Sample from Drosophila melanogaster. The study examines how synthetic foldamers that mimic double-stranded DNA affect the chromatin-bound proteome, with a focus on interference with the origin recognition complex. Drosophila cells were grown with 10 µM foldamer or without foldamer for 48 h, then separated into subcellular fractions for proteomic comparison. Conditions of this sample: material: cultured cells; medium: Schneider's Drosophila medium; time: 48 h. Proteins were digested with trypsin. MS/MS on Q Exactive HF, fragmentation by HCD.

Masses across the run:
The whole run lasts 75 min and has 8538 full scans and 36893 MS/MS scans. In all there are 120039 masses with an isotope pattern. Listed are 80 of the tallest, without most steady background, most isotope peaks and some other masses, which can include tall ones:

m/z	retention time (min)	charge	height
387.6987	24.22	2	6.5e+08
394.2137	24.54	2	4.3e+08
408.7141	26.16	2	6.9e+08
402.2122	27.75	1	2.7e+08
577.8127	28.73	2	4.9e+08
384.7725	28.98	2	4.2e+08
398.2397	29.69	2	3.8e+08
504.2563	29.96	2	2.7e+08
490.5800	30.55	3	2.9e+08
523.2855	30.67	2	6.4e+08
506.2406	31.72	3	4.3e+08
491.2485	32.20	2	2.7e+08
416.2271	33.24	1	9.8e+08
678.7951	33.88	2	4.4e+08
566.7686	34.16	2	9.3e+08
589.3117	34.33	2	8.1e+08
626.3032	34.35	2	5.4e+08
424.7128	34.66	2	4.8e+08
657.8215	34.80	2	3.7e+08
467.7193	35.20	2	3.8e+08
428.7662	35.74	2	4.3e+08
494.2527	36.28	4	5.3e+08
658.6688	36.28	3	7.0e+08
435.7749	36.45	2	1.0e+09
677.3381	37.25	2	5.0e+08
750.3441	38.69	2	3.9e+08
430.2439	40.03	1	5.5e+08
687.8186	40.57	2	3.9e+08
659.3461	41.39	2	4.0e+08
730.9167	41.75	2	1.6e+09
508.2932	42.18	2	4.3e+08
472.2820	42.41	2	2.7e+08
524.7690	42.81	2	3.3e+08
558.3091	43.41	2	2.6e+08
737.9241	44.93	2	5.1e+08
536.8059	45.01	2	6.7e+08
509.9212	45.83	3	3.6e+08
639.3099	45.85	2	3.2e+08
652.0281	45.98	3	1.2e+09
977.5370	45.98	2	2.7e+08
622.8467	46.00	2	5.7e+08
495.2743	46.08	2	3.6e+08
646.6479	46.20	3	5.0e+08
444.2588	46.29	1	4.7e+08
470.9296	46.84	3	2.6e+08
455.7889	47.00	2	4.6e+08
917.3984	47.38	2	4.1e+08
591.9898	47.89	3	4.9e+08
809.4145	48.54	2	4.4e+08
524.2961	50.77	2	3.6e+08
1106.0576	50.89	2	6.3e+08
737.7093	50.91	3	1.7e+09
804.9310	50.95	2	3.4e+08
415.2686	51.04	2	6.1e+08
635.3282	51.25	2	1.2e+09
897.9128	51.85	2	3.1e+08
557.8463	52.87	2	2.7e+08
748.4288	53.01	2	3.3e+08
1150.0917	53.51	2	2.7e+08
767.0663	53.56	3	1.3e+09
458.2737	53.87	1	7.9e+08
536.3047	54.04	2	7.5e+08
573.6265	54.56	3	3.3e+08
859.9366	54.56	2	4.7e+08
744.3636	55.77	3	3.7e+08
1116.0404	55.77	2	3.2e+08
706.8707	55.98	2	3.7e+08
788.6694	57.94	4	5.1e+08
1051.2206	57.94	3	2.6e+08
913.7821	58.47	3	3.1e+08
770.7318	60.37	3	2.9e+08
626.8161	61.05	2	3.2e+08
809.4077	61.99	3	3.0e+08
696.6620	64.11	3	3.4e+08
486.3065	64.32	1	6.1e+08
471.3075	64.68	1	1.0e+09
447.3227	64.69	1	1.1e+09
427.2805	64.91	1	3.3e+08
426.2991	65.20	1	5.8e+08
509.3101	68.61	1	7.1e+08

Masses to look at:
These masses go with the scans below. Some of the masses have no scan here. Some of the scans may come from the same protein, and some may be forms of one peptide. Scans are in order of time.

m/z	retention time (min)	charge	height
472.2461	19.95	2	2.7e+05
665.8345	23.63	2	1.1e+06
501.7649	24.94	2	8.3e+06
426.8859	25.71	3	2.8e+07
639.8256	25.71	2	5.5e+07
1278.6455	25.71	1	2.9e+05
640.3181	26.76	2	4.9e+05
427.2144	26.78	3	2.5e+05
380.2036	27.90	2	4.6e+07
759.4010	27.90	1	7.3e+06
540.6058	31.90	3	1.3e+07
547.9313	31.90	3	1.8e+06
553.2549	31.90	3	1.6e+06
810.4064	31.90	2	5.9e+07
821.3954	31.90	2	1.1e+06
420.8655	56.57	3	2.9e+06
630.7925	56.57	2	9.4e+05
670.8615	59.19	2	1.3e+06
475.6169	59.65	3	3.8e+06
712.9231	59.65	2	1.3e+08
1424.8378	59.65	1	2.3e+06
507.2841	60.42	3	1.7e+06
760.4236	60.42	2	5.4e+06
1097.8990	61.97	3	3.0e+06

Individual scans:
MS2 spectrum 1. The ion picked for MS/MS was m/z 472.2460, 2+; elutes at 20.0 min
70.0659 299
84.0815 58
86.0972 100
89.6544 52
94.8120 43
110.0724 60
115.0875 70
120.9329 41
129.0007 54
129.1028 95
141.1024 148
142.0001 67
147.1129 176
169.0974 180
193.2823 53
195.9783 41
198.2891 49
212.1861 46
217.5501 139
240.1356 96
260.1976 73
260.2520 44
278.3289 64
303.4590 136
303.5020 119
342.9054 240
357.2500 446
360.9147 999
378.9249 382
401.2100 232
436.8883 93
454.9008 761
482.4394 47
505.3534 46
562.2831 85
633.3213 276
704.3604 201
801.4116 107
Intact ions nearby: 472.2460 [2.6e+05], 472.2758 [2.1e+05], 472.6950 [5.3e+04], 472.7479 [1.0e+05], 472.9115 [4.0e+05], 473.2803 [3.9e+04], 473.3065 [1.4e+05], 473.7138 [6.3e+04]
Putative IDs:
1. AAPAAGGATEK	confident
From: Large ribosomal subunit protein uL10 (RpLP0, P19889)
Fragment assignments: [(147.1129, "y1"), (562.2831, "y6"), (633.3213, "y7"), (704.3604, "y8"), (801.4116, "y9"), (401.2100, "y9^2"), (240.1356, "b3"), (129.1028, "y1-H2O"), (115.0875, "a2"), (70.0659, "immonium P"), (84.0815, "immonium K-NH3")]

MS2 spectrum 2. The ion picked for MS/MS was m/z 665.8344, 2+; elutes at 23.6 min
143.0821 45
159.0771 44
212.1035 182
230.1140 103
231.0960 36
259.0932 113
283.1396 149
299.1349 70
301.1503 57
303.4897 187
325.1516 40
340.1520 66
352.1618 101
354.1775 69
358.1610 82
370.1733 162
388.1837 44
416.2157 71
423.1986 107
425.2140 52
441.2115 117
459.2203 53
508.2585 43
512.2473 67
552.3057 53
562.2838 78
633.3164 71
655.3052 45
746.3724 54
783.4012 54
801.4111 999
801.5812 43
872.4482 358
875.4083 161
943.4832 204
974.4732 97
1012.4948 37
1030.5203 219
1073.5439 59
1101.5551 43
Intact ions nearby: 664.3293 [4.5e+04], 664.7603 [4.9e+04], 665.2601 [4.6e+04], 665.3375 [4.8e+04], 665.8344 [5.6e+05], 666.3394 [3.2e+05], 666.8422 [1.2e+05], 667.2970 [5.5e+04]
Compared with scan 1, the neutral mass is about 387.18 Da heavier. Recurring here: that scan's y6, y7 and y9.
Putative IDs:
1. AASASAAPAAGGATEK	confident
From: Large ribosomal subunit protein uL10 (RpLP0, P19889)
Fragment assignments: [(562.2838, "y6"), (633.3164, "y7"), (801.4111, "y9"), (872.4482, "y10"), (943.4832, "y11"), (1030.5203, "y12"), (1101.5551, "y13"), (143.0821, "b2"), (230.1140, "b3"), (301.1503, "b4"), (388.1837, "b5"), (459.2203, "b6"), (783.4012, "y9-H2O"), (212.1035, "b3-H2O"), (283.1396, "b4-H2O"), (370.1733, "b5-H2O"), (441.2115, "b6-H2O"), (512.2473, "b7-H2O"), (159.0771, "int(AS)"), (231.0960, "int(TE)"), (354.1775, "int(PAAGG)"), (425.2140, "int(PAAGGA)")]

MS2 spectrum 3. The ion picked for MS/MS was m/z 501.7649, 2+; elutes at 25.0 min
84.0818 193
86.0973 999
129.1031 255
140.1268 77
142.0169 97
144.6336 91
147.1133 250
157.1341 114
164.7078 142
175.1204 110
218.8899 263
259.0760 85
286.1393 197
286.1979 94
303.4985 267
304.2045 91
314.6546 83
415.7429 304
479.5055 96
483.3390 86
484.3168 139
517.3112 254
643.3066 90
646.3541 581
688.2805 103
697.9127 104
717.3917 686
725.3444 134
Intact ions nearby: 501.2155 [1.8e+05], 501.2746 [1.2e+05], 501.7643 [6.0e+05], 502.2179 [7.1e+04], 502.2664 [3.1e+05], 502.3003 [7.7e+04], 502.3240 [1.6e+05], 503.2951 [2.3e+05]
Putative IDs:
1. GDLAEVRDK	fairly confident
From: Large ribosomal subunit protein uL10 (RpLP0, P19889)
Fragment assignments: [(147.1133, "y1"), (517.3112, "y4"), (646.3541, "y5"), (717.3917, "y6"), (415.7429, "y7^2"), (286.1393, "b3"), (129.1031, "y1-H2O"), (84.0818, "immonium K-NH3"), (86.0973, "immonium L/I")]

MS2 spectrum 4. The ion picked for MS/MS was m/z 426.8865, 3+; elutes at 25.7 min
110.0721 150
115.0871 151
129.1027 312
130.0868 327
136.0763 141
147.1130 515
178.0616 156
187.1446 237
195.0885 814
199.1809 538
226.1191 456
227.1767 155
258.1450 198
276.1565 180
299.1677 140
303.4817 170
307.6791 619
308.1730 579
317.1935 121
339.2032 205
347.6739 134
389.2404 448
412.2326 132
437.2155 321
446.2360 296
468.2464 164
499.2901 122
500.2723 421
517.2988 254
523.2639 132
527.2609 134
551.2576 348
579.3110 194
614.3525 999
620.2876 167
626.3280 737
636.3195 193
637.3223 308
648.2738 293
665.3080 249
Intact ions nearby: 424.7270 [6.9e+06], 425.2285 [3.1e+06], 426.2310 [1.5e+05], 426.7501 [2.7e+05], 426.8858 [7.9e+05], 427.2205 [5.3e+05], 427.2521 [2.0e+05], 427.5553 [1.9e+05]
Putative IDs:
1. GHLENNPQLEK	confident
From: Large ribosomal subunit protein uL10 (RpLP0, P19889)
Fragment assignments: [(147.1130, "y1"), (276.1565, "y2"), (389.2404, "y3"), (517.2988, "y4"), (614.3525, "y5"), (307.6791, "y5^2"), (195.0885, "b2"), (308.1730, "b3"), (437.2155, "b4"), (551.2576, "b5"), (665.3080, "b6"), (129.1027, "y1-H2O"), (130.0868, "y1-NH3"), (258.1450, "y2-H2O"), (499.2901, "y4-H2O"), (500.2723, "y4-NH3"), (299.1677, "y5-NH3^2"), (648.2738, "b6-NH3"), (523.2639, "a5"), (226.1191, "int(PQ)"), (339.2032, "int(PQL)"), (468.2464, "int(PQLE)"), (110.0721, "immonium H")]

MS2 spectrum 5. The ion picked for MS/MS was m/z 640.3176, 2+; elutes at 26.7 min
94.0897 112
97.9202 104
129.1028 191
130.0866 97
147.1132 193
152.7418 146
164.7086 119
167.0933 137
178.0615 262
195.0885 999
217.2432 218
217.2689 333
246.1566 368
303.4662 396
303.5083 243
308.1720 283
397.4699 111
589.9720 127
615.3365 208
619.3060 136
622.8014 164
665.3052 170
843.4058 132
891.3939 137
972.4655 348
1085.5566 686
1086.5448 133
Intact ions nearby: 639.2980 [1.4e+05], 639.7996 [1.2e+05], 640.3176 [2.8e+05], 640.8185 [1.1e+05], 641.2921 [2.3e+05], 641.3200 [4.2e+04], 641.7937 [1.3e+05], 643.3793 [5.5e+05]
Against scan 4, the neutral mass is about 0.98 Da heavier. The peaks in common include scan 4's b2, b3, b6 and y1. Moved by the same mass: scan 4's y5 to 615.3365.
Putative IDs:
1. GHLENNPQ[+0.9840]LEK	fairly confident
From: Large ribosomal subunit protein uL10 (RpLP0, P19889)
Fragment assignments: [(147.1132, "y1"), (615.3365, "y5"), (972.4655, "y8"), (1085.5566, "y9"), (195.0885, "b2"), (308.1720, "b3"), (665.3052, "b6"), (891.3939, "b8"), (129.1028, "y1-H2O"), (130.0866, "y1-NH3"), (167.0933, "a2")]

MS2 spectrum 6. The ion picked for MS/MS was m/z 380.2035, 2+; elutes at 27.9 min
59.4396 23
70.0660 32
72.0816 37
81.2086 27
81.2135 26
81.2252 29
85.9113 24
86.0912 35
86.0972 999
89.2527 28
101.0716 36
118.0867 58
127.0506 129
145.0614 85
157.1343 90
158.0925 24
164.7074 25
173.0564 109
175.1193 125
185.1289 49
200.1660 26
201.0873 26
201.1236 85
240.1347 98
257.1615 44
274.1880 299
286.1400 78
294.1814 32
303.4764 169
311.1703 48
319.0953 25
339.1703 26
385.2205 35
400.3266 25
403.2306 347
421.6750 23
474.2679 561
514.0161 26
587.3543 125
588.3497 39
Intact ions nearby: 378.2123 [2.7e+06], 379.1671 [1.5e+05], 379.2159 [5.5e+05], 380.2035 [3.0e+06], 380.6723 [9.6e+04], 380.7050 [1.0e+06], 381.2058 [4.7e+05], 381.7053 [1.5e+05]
Compared with scan 3, this peptide measures about 243.12 Da lighter. Recurring here: scan 3's b3. Shifted by that mass, divided by the ion's charge: that scan's y4 to 274.1880 (y2 here), y5 to 403.2306 (y3 here), y6 to 474.2679 (y4 here), y7^2 to 294.1814 (y5^2 here).
Putative IDs:
1. GDLAEVR	confident
From: Large ribosomal subunit protein uL10 (RpLP0, P19889)
Fragment assignments: [(175.1193, "y1"), (274.1880, "y2"), (403.2306, "y3"), (474.2679, "y4"), (587.3543, "y5"), (294.1814, "y5^2"), (173.0564, "b2"), (286.1400, "b3"), (158.0925, "y1-NH3"), (257.1615, "y2-NH3"), (385.2205, "y3-H2O"), (339.1703, "b4-H2O"), (145.0614, "a2"), (157.1343, "int(LA-CO)"), (185.1289, "int(LA)"), (201.0873, "int(AE)"), (72.0816, "immonium V"), (86.0972, "immonium L/I")]

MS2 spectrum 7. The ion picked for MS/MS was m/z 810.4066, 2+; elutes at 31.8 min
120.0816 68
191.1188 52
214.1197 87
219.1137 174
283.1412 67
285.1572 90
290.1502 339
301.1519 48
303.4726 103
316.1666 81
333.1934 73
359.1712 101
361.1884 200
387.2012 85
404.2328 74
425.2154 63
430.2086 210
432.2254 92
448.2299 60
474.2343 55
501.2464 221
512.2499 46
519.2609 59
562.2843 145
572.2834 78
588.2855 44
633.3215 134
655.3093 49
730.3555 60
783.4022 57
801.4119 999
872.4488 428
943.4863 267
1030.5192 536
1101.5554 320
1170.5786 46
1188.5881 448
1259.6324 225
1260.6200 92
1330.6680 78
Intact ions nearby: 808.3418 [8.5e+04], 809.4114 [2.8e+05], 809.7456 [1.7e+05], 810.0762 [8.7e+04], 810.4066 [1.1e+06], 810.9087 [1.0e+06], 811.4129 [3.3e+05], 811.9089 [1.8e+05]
Compared with scan 2, the neutral mass is about 289.14 Da heavier. Shared peaks include scan 2's y6, y7, y9, y10, y11, y12 and y13. Shifted by that mass: scan 2's b2 to 432.2254 (b5 here), b3 to 519.2609 (b6 here).
Putative IDs:
1. FAAAASASAAPAAGGATEK	confident
From: Large ribosomal subunit protein uL10 (RpLP0, P19889)
Fragment assignments: [(562.2843, "y6"), (633.3215, "y7"), (801.4119, "y9"), (872.4488, "y10"), (943.4863, "y11"), (1030.5192, "y12"), (1101.5554, "y13"), (1188.5881, "y14"), (1259.6324, "y15"), (1330.6680, "y16"), (219.1137, "b2"), (290.1502, "b3"), (361.1884, "b4"), (432.2254, "b5"), (519.2609, "b6"), (783.4022, "y9-H2O"), (1170.5786, "y14-H2O"), (501.2464, "b6-H2O"), (572.2834, "b7-H2O"), (730.3555, "b9-H2O"), (191.1188, "a2"), (333.1934, "a4"), (404.2328, "a5"), (214.1197, "int(AAA)"), (285.1572, "int(AAAA)"), (301.1519, "int(AAAS)"), (425.2154, "int(PAAGGA)"), (120.0816, "immonium F")]

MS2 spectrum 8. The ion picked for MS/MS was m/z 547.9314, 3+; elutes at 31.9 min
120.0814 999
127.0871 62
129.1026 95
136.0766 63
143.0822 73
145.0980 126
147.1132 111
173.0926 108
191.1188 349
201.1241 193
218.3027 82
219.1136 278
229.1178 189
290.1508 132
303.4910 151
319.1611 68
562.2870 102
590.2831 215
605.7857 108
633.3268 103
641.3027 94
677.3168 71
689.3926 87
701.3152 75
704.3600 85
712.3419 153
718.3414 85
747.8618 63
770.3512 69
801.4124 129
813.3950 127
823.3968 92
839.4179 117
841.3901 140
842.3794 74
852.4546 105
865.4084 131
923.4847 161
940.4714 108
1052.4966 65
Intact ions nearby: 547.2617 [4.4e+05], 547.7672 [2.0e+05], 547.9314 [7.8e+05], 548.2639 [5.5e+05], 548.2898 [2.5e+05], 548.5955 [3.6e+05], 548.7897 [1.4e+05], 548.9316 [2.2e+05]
Putative IDs: unassigned

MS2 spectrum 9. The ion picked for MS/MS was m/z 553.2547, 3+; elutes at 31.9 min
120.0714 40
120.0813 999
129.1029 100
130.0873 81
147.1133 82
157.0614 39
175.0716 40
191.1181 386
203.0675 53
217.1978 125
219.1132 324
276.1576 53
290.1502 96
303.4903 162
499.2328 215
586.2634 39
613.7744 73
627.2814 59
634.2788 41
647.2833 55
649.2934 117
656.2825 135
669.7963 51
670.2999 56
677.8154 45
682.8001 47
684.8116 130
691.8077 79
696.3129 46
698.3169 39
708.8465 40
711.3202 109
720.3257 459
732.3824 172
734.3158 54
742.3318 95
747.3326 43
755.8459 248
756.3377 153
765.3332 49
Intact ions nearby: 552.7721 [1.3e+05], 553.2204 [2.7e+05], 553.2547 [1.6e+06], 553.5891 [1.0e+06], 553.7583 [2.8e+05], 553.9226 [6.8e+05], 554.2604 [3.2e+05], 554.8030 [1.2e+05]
Putative IDs:
1. FAAAASASAAPAAGGATEK + a calcium ion in place of two protons (+37.947 Da) (site open)	doubtful
From: Large ribosomal subunit protein uL10 (RpLP0, P19889), if the peptide is right
Fragment assignments: [(147.1133, "y1"), (613.7744, "y14^2"), (649.2934, "y15^2"), (684.8116, "y16^2"), (720.3257, "y17^2"), (755.8459, "y18^2"), (219.1132, "b2"), (290.1502, "b3"), (129.1029, "y1-H2O"), (130.0873, "y1-NH3"), (711.3202, "y17-H2O^2"), (747.3326, "y18-NH3^2"), (191.1181, "a2"), (120.0813, "immonium F")]

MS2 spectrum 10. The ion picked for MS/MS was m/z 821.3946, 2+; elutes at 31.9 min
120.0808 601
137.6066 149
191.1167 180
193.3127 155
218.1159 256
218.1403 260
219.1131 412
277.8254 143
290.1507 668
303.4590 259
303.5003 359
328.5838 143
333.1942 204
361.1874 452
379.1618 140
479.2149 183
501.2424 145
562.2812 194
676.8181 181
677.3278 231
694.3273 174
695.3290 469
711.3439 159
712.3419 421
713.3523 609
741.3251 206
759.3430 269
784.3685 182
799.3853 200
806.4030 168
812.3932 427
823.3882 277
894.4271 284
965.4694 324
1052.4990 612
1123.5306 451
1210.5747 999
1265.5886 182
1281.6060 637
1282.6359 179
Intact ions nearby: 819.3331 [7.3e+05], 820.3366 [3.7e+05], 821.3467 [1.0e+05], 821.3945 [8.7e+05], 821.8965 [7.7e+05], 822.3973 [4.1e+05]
Against scan 7, the neutral mass is about 21.98 Da heavier. Recurring here: that scan's b2, b3 and b4. Moved by the same mass: that scan's y9 to 823.3882, y10 to 894.4271, y11 to 965.4694, y12 to 1052.4990, y13 to 1123.5306.
Putative IDs:
1. FAAAASASAAPAAGGATEK + a sodium ion in place of a proton (+21.982 Da) (site open)	fairly confident
From: Large ribosomal subunit protein uL10 (RpLP0, P19889)
Fragment assignments: [(823.3882, "y9"), (894.4271, "y10"), (965.4694, "y11"), (1052.4990, "y12"), (1123.5306, "y13"), (562.2812, "y13^2"), (1210.5747, "y14"), (1281.6060, "y15"), (676.8181, "y16^2"), (712.3419, "y17^2"), (219.1131, "b2"), (290.1507, "b3"), (361.1874, "b4"), (677.3278, "b8"), (501.2424, "b6-H2O"), (191.1167, "a2"), (333.1942, "a4"), (812.3932, "p-H2O^2"), (120.0808, "immonium F")]

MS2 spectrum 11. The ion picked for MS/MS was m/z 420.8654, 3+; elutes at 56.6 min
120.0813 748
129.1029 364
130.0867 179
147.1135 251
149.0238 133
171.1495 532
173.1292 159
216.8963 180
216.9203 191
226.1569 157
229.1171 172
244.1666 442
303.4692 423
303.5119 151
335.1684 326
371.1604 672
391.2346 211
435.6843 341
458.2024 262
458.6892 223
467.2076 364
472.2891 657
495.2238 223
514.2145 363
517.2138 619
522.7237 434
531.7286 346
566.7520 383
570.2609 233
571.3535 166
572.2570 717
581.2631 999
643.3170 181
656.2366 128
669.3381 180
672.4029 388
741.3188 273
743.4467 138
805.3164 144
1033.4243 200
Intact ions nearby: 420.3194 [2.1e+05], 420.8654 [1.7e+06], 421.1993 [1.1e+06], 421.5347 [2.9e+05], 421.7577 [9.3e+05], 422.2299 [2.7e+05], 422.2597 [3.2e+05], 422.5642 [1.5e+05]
Putative IDs:
1. VVELFDEFPK + a calcium ion in place of two protons (+37.947 Da) (site open)	fairly confident
From: Large ribosomal subunit protein uL10 (RpLP0, P19889)
Fragment assignments: [(147.1135, "y1"), (244.1666, "y2"), (391.2346, "y3"), (467.2076, "y7^2"), (531.7286, "y8^2"), (581.2631, "y9^2"), (741.3188, "b6"), (129.1029, "y1-H2O"), (130.0867, "y1-NH3"), (226.1569, "y2-H2O"), (458.2024, "y7-H2O^2"), (458.6892, "y7-NH3^2"), (522.7237, "y8-H2O^2"), (572.2570, "y9-H2O^2"), (171.1495, "a2"), (229.1171, "int(VE)"), (120.0813, "immonium F")]

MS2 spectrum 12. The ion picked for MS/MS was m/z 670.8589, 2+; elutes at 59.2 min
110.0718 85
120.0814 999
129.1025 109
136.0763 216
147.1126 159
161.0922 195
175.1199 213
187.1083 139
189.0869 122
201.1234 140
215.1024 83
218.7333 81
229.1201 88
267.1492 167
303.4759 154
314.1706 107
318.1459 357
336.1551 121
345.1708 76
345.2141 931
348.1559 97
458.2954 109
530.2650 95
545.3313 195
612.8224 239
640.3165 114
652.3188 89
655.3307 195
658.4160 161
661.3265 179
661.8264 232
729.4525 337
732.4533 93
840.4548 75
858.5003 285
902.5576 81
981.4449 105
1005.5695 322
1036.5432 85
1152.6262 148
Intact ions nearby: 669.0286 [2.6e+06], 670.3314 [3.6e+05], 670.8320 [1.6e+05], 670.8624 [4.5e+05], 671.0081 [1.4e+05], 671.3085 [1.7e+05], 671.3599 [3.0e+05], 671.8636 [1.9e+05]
Putative IDs:
1. TSFFQ[+0.9840]ALSIPTK	confident
From: Large ribosomal subunit protein uL10 (RpLP0, P19889)
Fragment assignments: [(147.1126, "y1"), (345.2141, "y3"), (458.2954, "y4"), (545.3313, "y5"), (658.4160, "y6"), (729.4525, "y7"), (858.5003, "y8"), (1005.5695, "y9"), (1152.6262, "y10"), (189.0869, "b2"), (336.1551, "b3"), (129.1025, "y1-H2O"), (318.1459, "b3-H2O"), (161.0922, "a2"), (201.1234, "int(LS)"), (314.1706, "int(Q[+0.9840]AL)"), (348.1559, "int(FQ[+0.9840]A)"), (120.0814, "immonium F")]

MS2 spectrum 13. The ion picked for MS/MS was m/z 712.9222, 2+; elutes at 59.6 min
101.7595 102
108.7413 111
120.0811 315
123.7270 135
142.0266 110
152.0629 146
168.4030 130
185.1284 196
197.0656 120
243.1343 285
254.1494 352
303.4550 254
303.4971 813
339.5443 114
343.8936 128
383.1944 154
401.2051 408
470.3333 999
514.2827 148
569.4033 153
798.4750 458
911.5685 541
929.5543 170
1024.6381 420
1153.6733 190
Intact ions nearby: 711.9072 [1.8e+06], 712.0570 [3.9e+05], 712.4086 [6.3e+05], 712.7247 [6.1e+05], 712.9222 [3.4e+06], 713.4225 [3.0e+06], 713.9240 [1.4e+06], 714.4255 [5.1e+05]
Putative IDs:
1. GTIEIINDVPILK	confident
From: Large ribosomal subunit protein uL10 (RpLP0, P19889)
Fragment assignments: [(470.3333, "y4"), (569.4033, "y5"), (798.4750, "y7"), (911.5685, "y8"), (1024.6381, "y9"), (1153.6733, "y10"), (401.2051, "b4"), (514.2827, "b5"), (254.1494, "b3-H2O"), (383.1944, "b4-H2O"), (243.1343, "int(IE)")]

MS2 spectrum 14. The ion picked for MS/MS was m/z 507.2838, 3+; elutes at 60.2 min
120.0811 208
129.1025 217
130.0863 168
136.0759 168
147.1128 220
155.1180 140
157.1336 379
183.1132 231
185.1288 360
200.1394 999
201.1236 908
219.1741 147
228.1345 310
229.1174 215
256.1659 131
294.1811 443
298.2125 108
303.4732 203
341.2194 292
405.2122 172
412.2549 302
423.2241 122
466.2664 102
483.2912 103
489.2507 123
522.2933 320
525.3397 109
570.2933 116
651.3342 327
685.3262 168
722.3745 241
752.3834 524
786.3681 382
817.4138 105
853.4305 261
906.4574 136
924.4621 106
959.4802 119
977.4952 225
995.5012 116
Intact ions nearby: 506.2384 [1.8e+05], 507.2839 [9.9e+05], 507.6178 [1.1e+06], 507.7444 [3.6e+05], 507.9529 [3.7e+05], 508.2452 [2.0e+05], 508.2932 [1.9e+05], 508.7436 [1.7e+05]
Putative IDs:
1. NLLAIAATTEVEFK	confident
From: Large ribosomal subunit protein uL10 (RpLP0, P19889)
Fragment assignments: [(147.1128, "y1"), (294.1811, "y2"), (423.2241, "y3"), (522.2933, "y4"), (651.3342, "y5"), (752.3834, "y6"), (853.4305, "y7"), (924.4621, "y8"), (995.5012, "y9"), (228.1345, "b2"), (341.2194, "b3"), (412.2549, "b4"), (525.3397, "b5"), (129.1025, "y1-H2O"), (130.0863, "y1-NH3"), (405.2122, "y3-H2O"), (906.4574, "y8-H2O"), (977.4952, "y9-H2O"), (489.2507, "y9-H2O^2"), (200.1394, "a2"), (157.1336, "int(LA-CO)"), (185.1288, "int(LA)"), (201.1236, "int(EV-CO)"), (229.1174, "int(EV)"), (256.1659, "int(AIA)"), (298.2125, "int(LLA)"), (120.0811, "immonium F")]

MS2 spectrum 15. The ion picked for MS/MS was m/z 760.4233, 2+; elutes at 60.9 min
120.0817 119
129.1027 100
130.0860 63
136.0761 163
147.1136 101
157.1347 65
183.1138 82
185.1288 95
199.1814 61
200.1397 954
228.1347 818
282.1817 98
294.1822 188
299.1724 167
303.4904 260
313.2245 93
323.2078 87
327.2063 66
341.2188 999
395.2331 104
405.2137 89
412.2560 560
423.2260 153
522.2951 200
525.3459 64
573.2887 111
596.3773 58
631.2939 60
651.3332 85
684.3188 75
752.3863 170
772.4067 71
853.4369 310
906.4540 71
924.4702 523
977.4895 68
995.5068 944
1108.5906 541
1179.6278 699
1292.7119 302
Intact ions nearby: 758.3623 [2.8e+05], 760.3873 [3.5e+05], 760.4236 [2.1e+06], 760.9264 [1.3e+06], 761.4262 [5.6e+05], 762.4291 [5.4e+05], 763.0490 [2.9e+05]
The same neutral mass as scan 14, in a different charge state. Shared peaks include scan 14's y2, y3, y4, y5, y6, y7, y8 and y9.
Putative IDs:
1. NLLAIAATTEVEFK	confident
From: Large ribosomal subunit protein uL10 (RpLP0, P19889)
Fragment assignments: [(147.1136, "y1"), (294.1822, "y2"), (423.2260, "y3"), (522.2951, "y4"), (651.3332, "y5"), (752.3863, "y6"), (853.4369, "y7"), (924.4702, "y8"), (995.5068, "y9"), (1108.5906, "y10"), (1179.6278, "y11"), (1292.7119, "y12"), (228.1347, "b2"), (341.2188, "b3"), (412.2560, "b4"), (525.3459, "b5"), (596.3773, "b6"), (129.1027, "y1-H2O"), (130.0860, "y1-NH3"), (405.2137, "y3-H2O"), (906.4540, "y8-H2O"), (977.4895, "y9-H2O"), (323.2078, "b3-H2O"), (395.2331, "b4-NH3"), (200.1397, "a2"), (313.2245, "a3"), (157.1347, "int(LA-CO)"), (185.1288, "int(LA)"), (327.2063, "int(AIAA)"), (120.0817, "immonium F")]

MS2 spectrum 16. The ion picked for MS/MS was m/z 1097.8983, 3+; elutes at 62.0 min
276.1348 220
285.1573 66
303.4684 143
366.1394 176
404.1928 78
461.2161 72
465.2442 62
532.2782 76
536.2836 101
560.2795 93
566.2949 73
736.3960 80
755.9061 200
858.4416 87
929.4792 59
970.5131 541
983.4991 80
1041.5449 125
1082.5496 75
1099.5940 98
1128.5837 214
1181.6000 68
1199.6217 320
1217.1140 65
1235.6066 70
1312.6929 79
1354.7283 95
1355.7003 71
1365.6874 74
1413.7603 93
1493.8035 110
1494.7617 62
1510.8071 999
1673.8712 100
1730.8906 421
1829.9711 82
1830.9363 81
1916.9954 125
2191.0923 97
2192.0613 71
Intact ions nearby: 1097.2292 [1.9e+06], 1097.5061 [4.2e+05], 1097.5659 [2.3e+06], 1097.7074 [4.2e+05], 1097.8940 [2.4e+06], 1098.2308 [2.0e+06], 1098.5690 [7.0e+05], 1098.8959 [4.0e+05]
Putative IDs:
1. FQQGVANLAAVC[+58.0055]LSVGYPTIASAPHSIANGFK as its M+2 isotope	fairly confident
From: Large ribosomal subunit protein uL10 (RpLP0, P19889)
Fragment assignments: [(465.2442, "y4"), (536.2836, "y5"), (736.3960, "y7"), (970.5131, "y9"), (1041.5449, "y10"), (1128.5837, "y11"), (1199.6217, "y12"), (1312.6929, "y13"), (1413.7603, "y14"), (1510.8071, "y15"), (755.9061, "y15^2"), (1673.8712, "y16"), (1730.8906, "y17"), (1829.9711, "y18"), (1916.9954, "y19"), (2191.0923, "y21"), (1365.6874, "y27^2"), (276.1348, "b2"), (404.1928, "b3"), (461.2161, "b4"), (560.2795, "b5"), (858.4416, "b8"), (929.4792, "b9"), (1099.5940, "b11"), (1181.6000, "y12-H2O"), (983.4991, "b10-NH3"), (285.1573, "int(QGV)")]

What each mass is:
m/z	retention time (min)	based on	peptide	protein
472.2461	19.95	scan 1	AAPAAGGATEK	RpLP0
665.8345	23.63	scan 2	AASASAAPAAGGATEK	RpLP0
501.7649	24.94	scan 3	GDLAEVRDK	RpLP0
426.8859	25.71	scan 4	GHLENNPQLEK	RpLP0
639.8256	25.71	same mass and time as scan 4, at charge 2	GHLENNPQLEK	RpLP0
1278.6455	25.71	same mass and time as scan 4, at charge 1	GHLENNPQLEK	RpLP0
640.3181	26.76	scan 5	GHLENNPQ[+0.9840]LEK	RpLP0
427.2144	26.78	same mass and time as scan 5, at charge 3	GHLENNPQ[+0.9840]LEK	RpLP0
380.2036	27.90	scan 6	GDLAEVR	RpLP0
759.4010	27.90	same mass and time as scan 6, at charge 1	GDLAEVR	RpLP0
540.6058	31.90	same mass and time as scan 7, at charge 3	FAAAASASAAPAAGGATEK	RpLP0
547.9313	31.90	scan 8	unknown	-
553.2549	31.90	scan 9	FAAAASASAAPAAGGATEK + a calcium ion in place of two protons (+37.947 Da) (site open) (only a guess)	RpLP0, if the peptide is right
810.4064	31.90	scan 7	FAAAASASAAPAAGGATEK	RpLP0
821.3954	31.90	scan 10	FAAAASASAAPAAGGATEK with a sodium ion in place of a proton (+21.982 Da); the site is not settled	RpLP0
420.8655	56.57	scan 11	VVELFDEFPK and a calcium ion in place of two protons (+37.947 Da), position not fixed by the fragments	RpLP0
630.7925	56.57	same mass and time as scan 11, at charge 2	VVELFDEFPK, carrying a calcium ion in place of two protons (+37.947 Da) at an undetermined site	RpLP0
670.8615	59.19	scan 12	TSFFQ[+0.9840]ALSIPTK	RpLP0
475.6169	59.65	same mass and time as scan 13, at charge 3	GTIEIINDVPILK	RpLP0
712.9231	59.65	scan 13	GTIEIINDVPILK	RpLP0
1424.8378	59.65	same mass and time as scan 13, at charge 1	GTIEIINDVPILK	RpLP0
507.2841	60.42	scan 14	NLLAIAATTEVEFK	RpLP0
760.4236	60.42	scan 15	NLLAIAATTEVEFK	RpLP0
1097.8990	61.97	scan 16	FQQGVANLAAVC[+58.0055]LSVGYPTIASAPHSIANGFK as its M+2 isotope	RpLP0

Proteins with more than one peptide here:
- Scans 1, 2, 3, 4, 5, 6, 7, 10, 11, 12, 13, 14, 15 and 16: 11 peptides of Large ribosomal subunit protein uL10 (RpLP0, P19889). These scans cover residues 17-26, 67-77, 93-101, 135-146, 150-162, 215-260 and 275-293 of its 317 residues. Scan 9 may belong here too.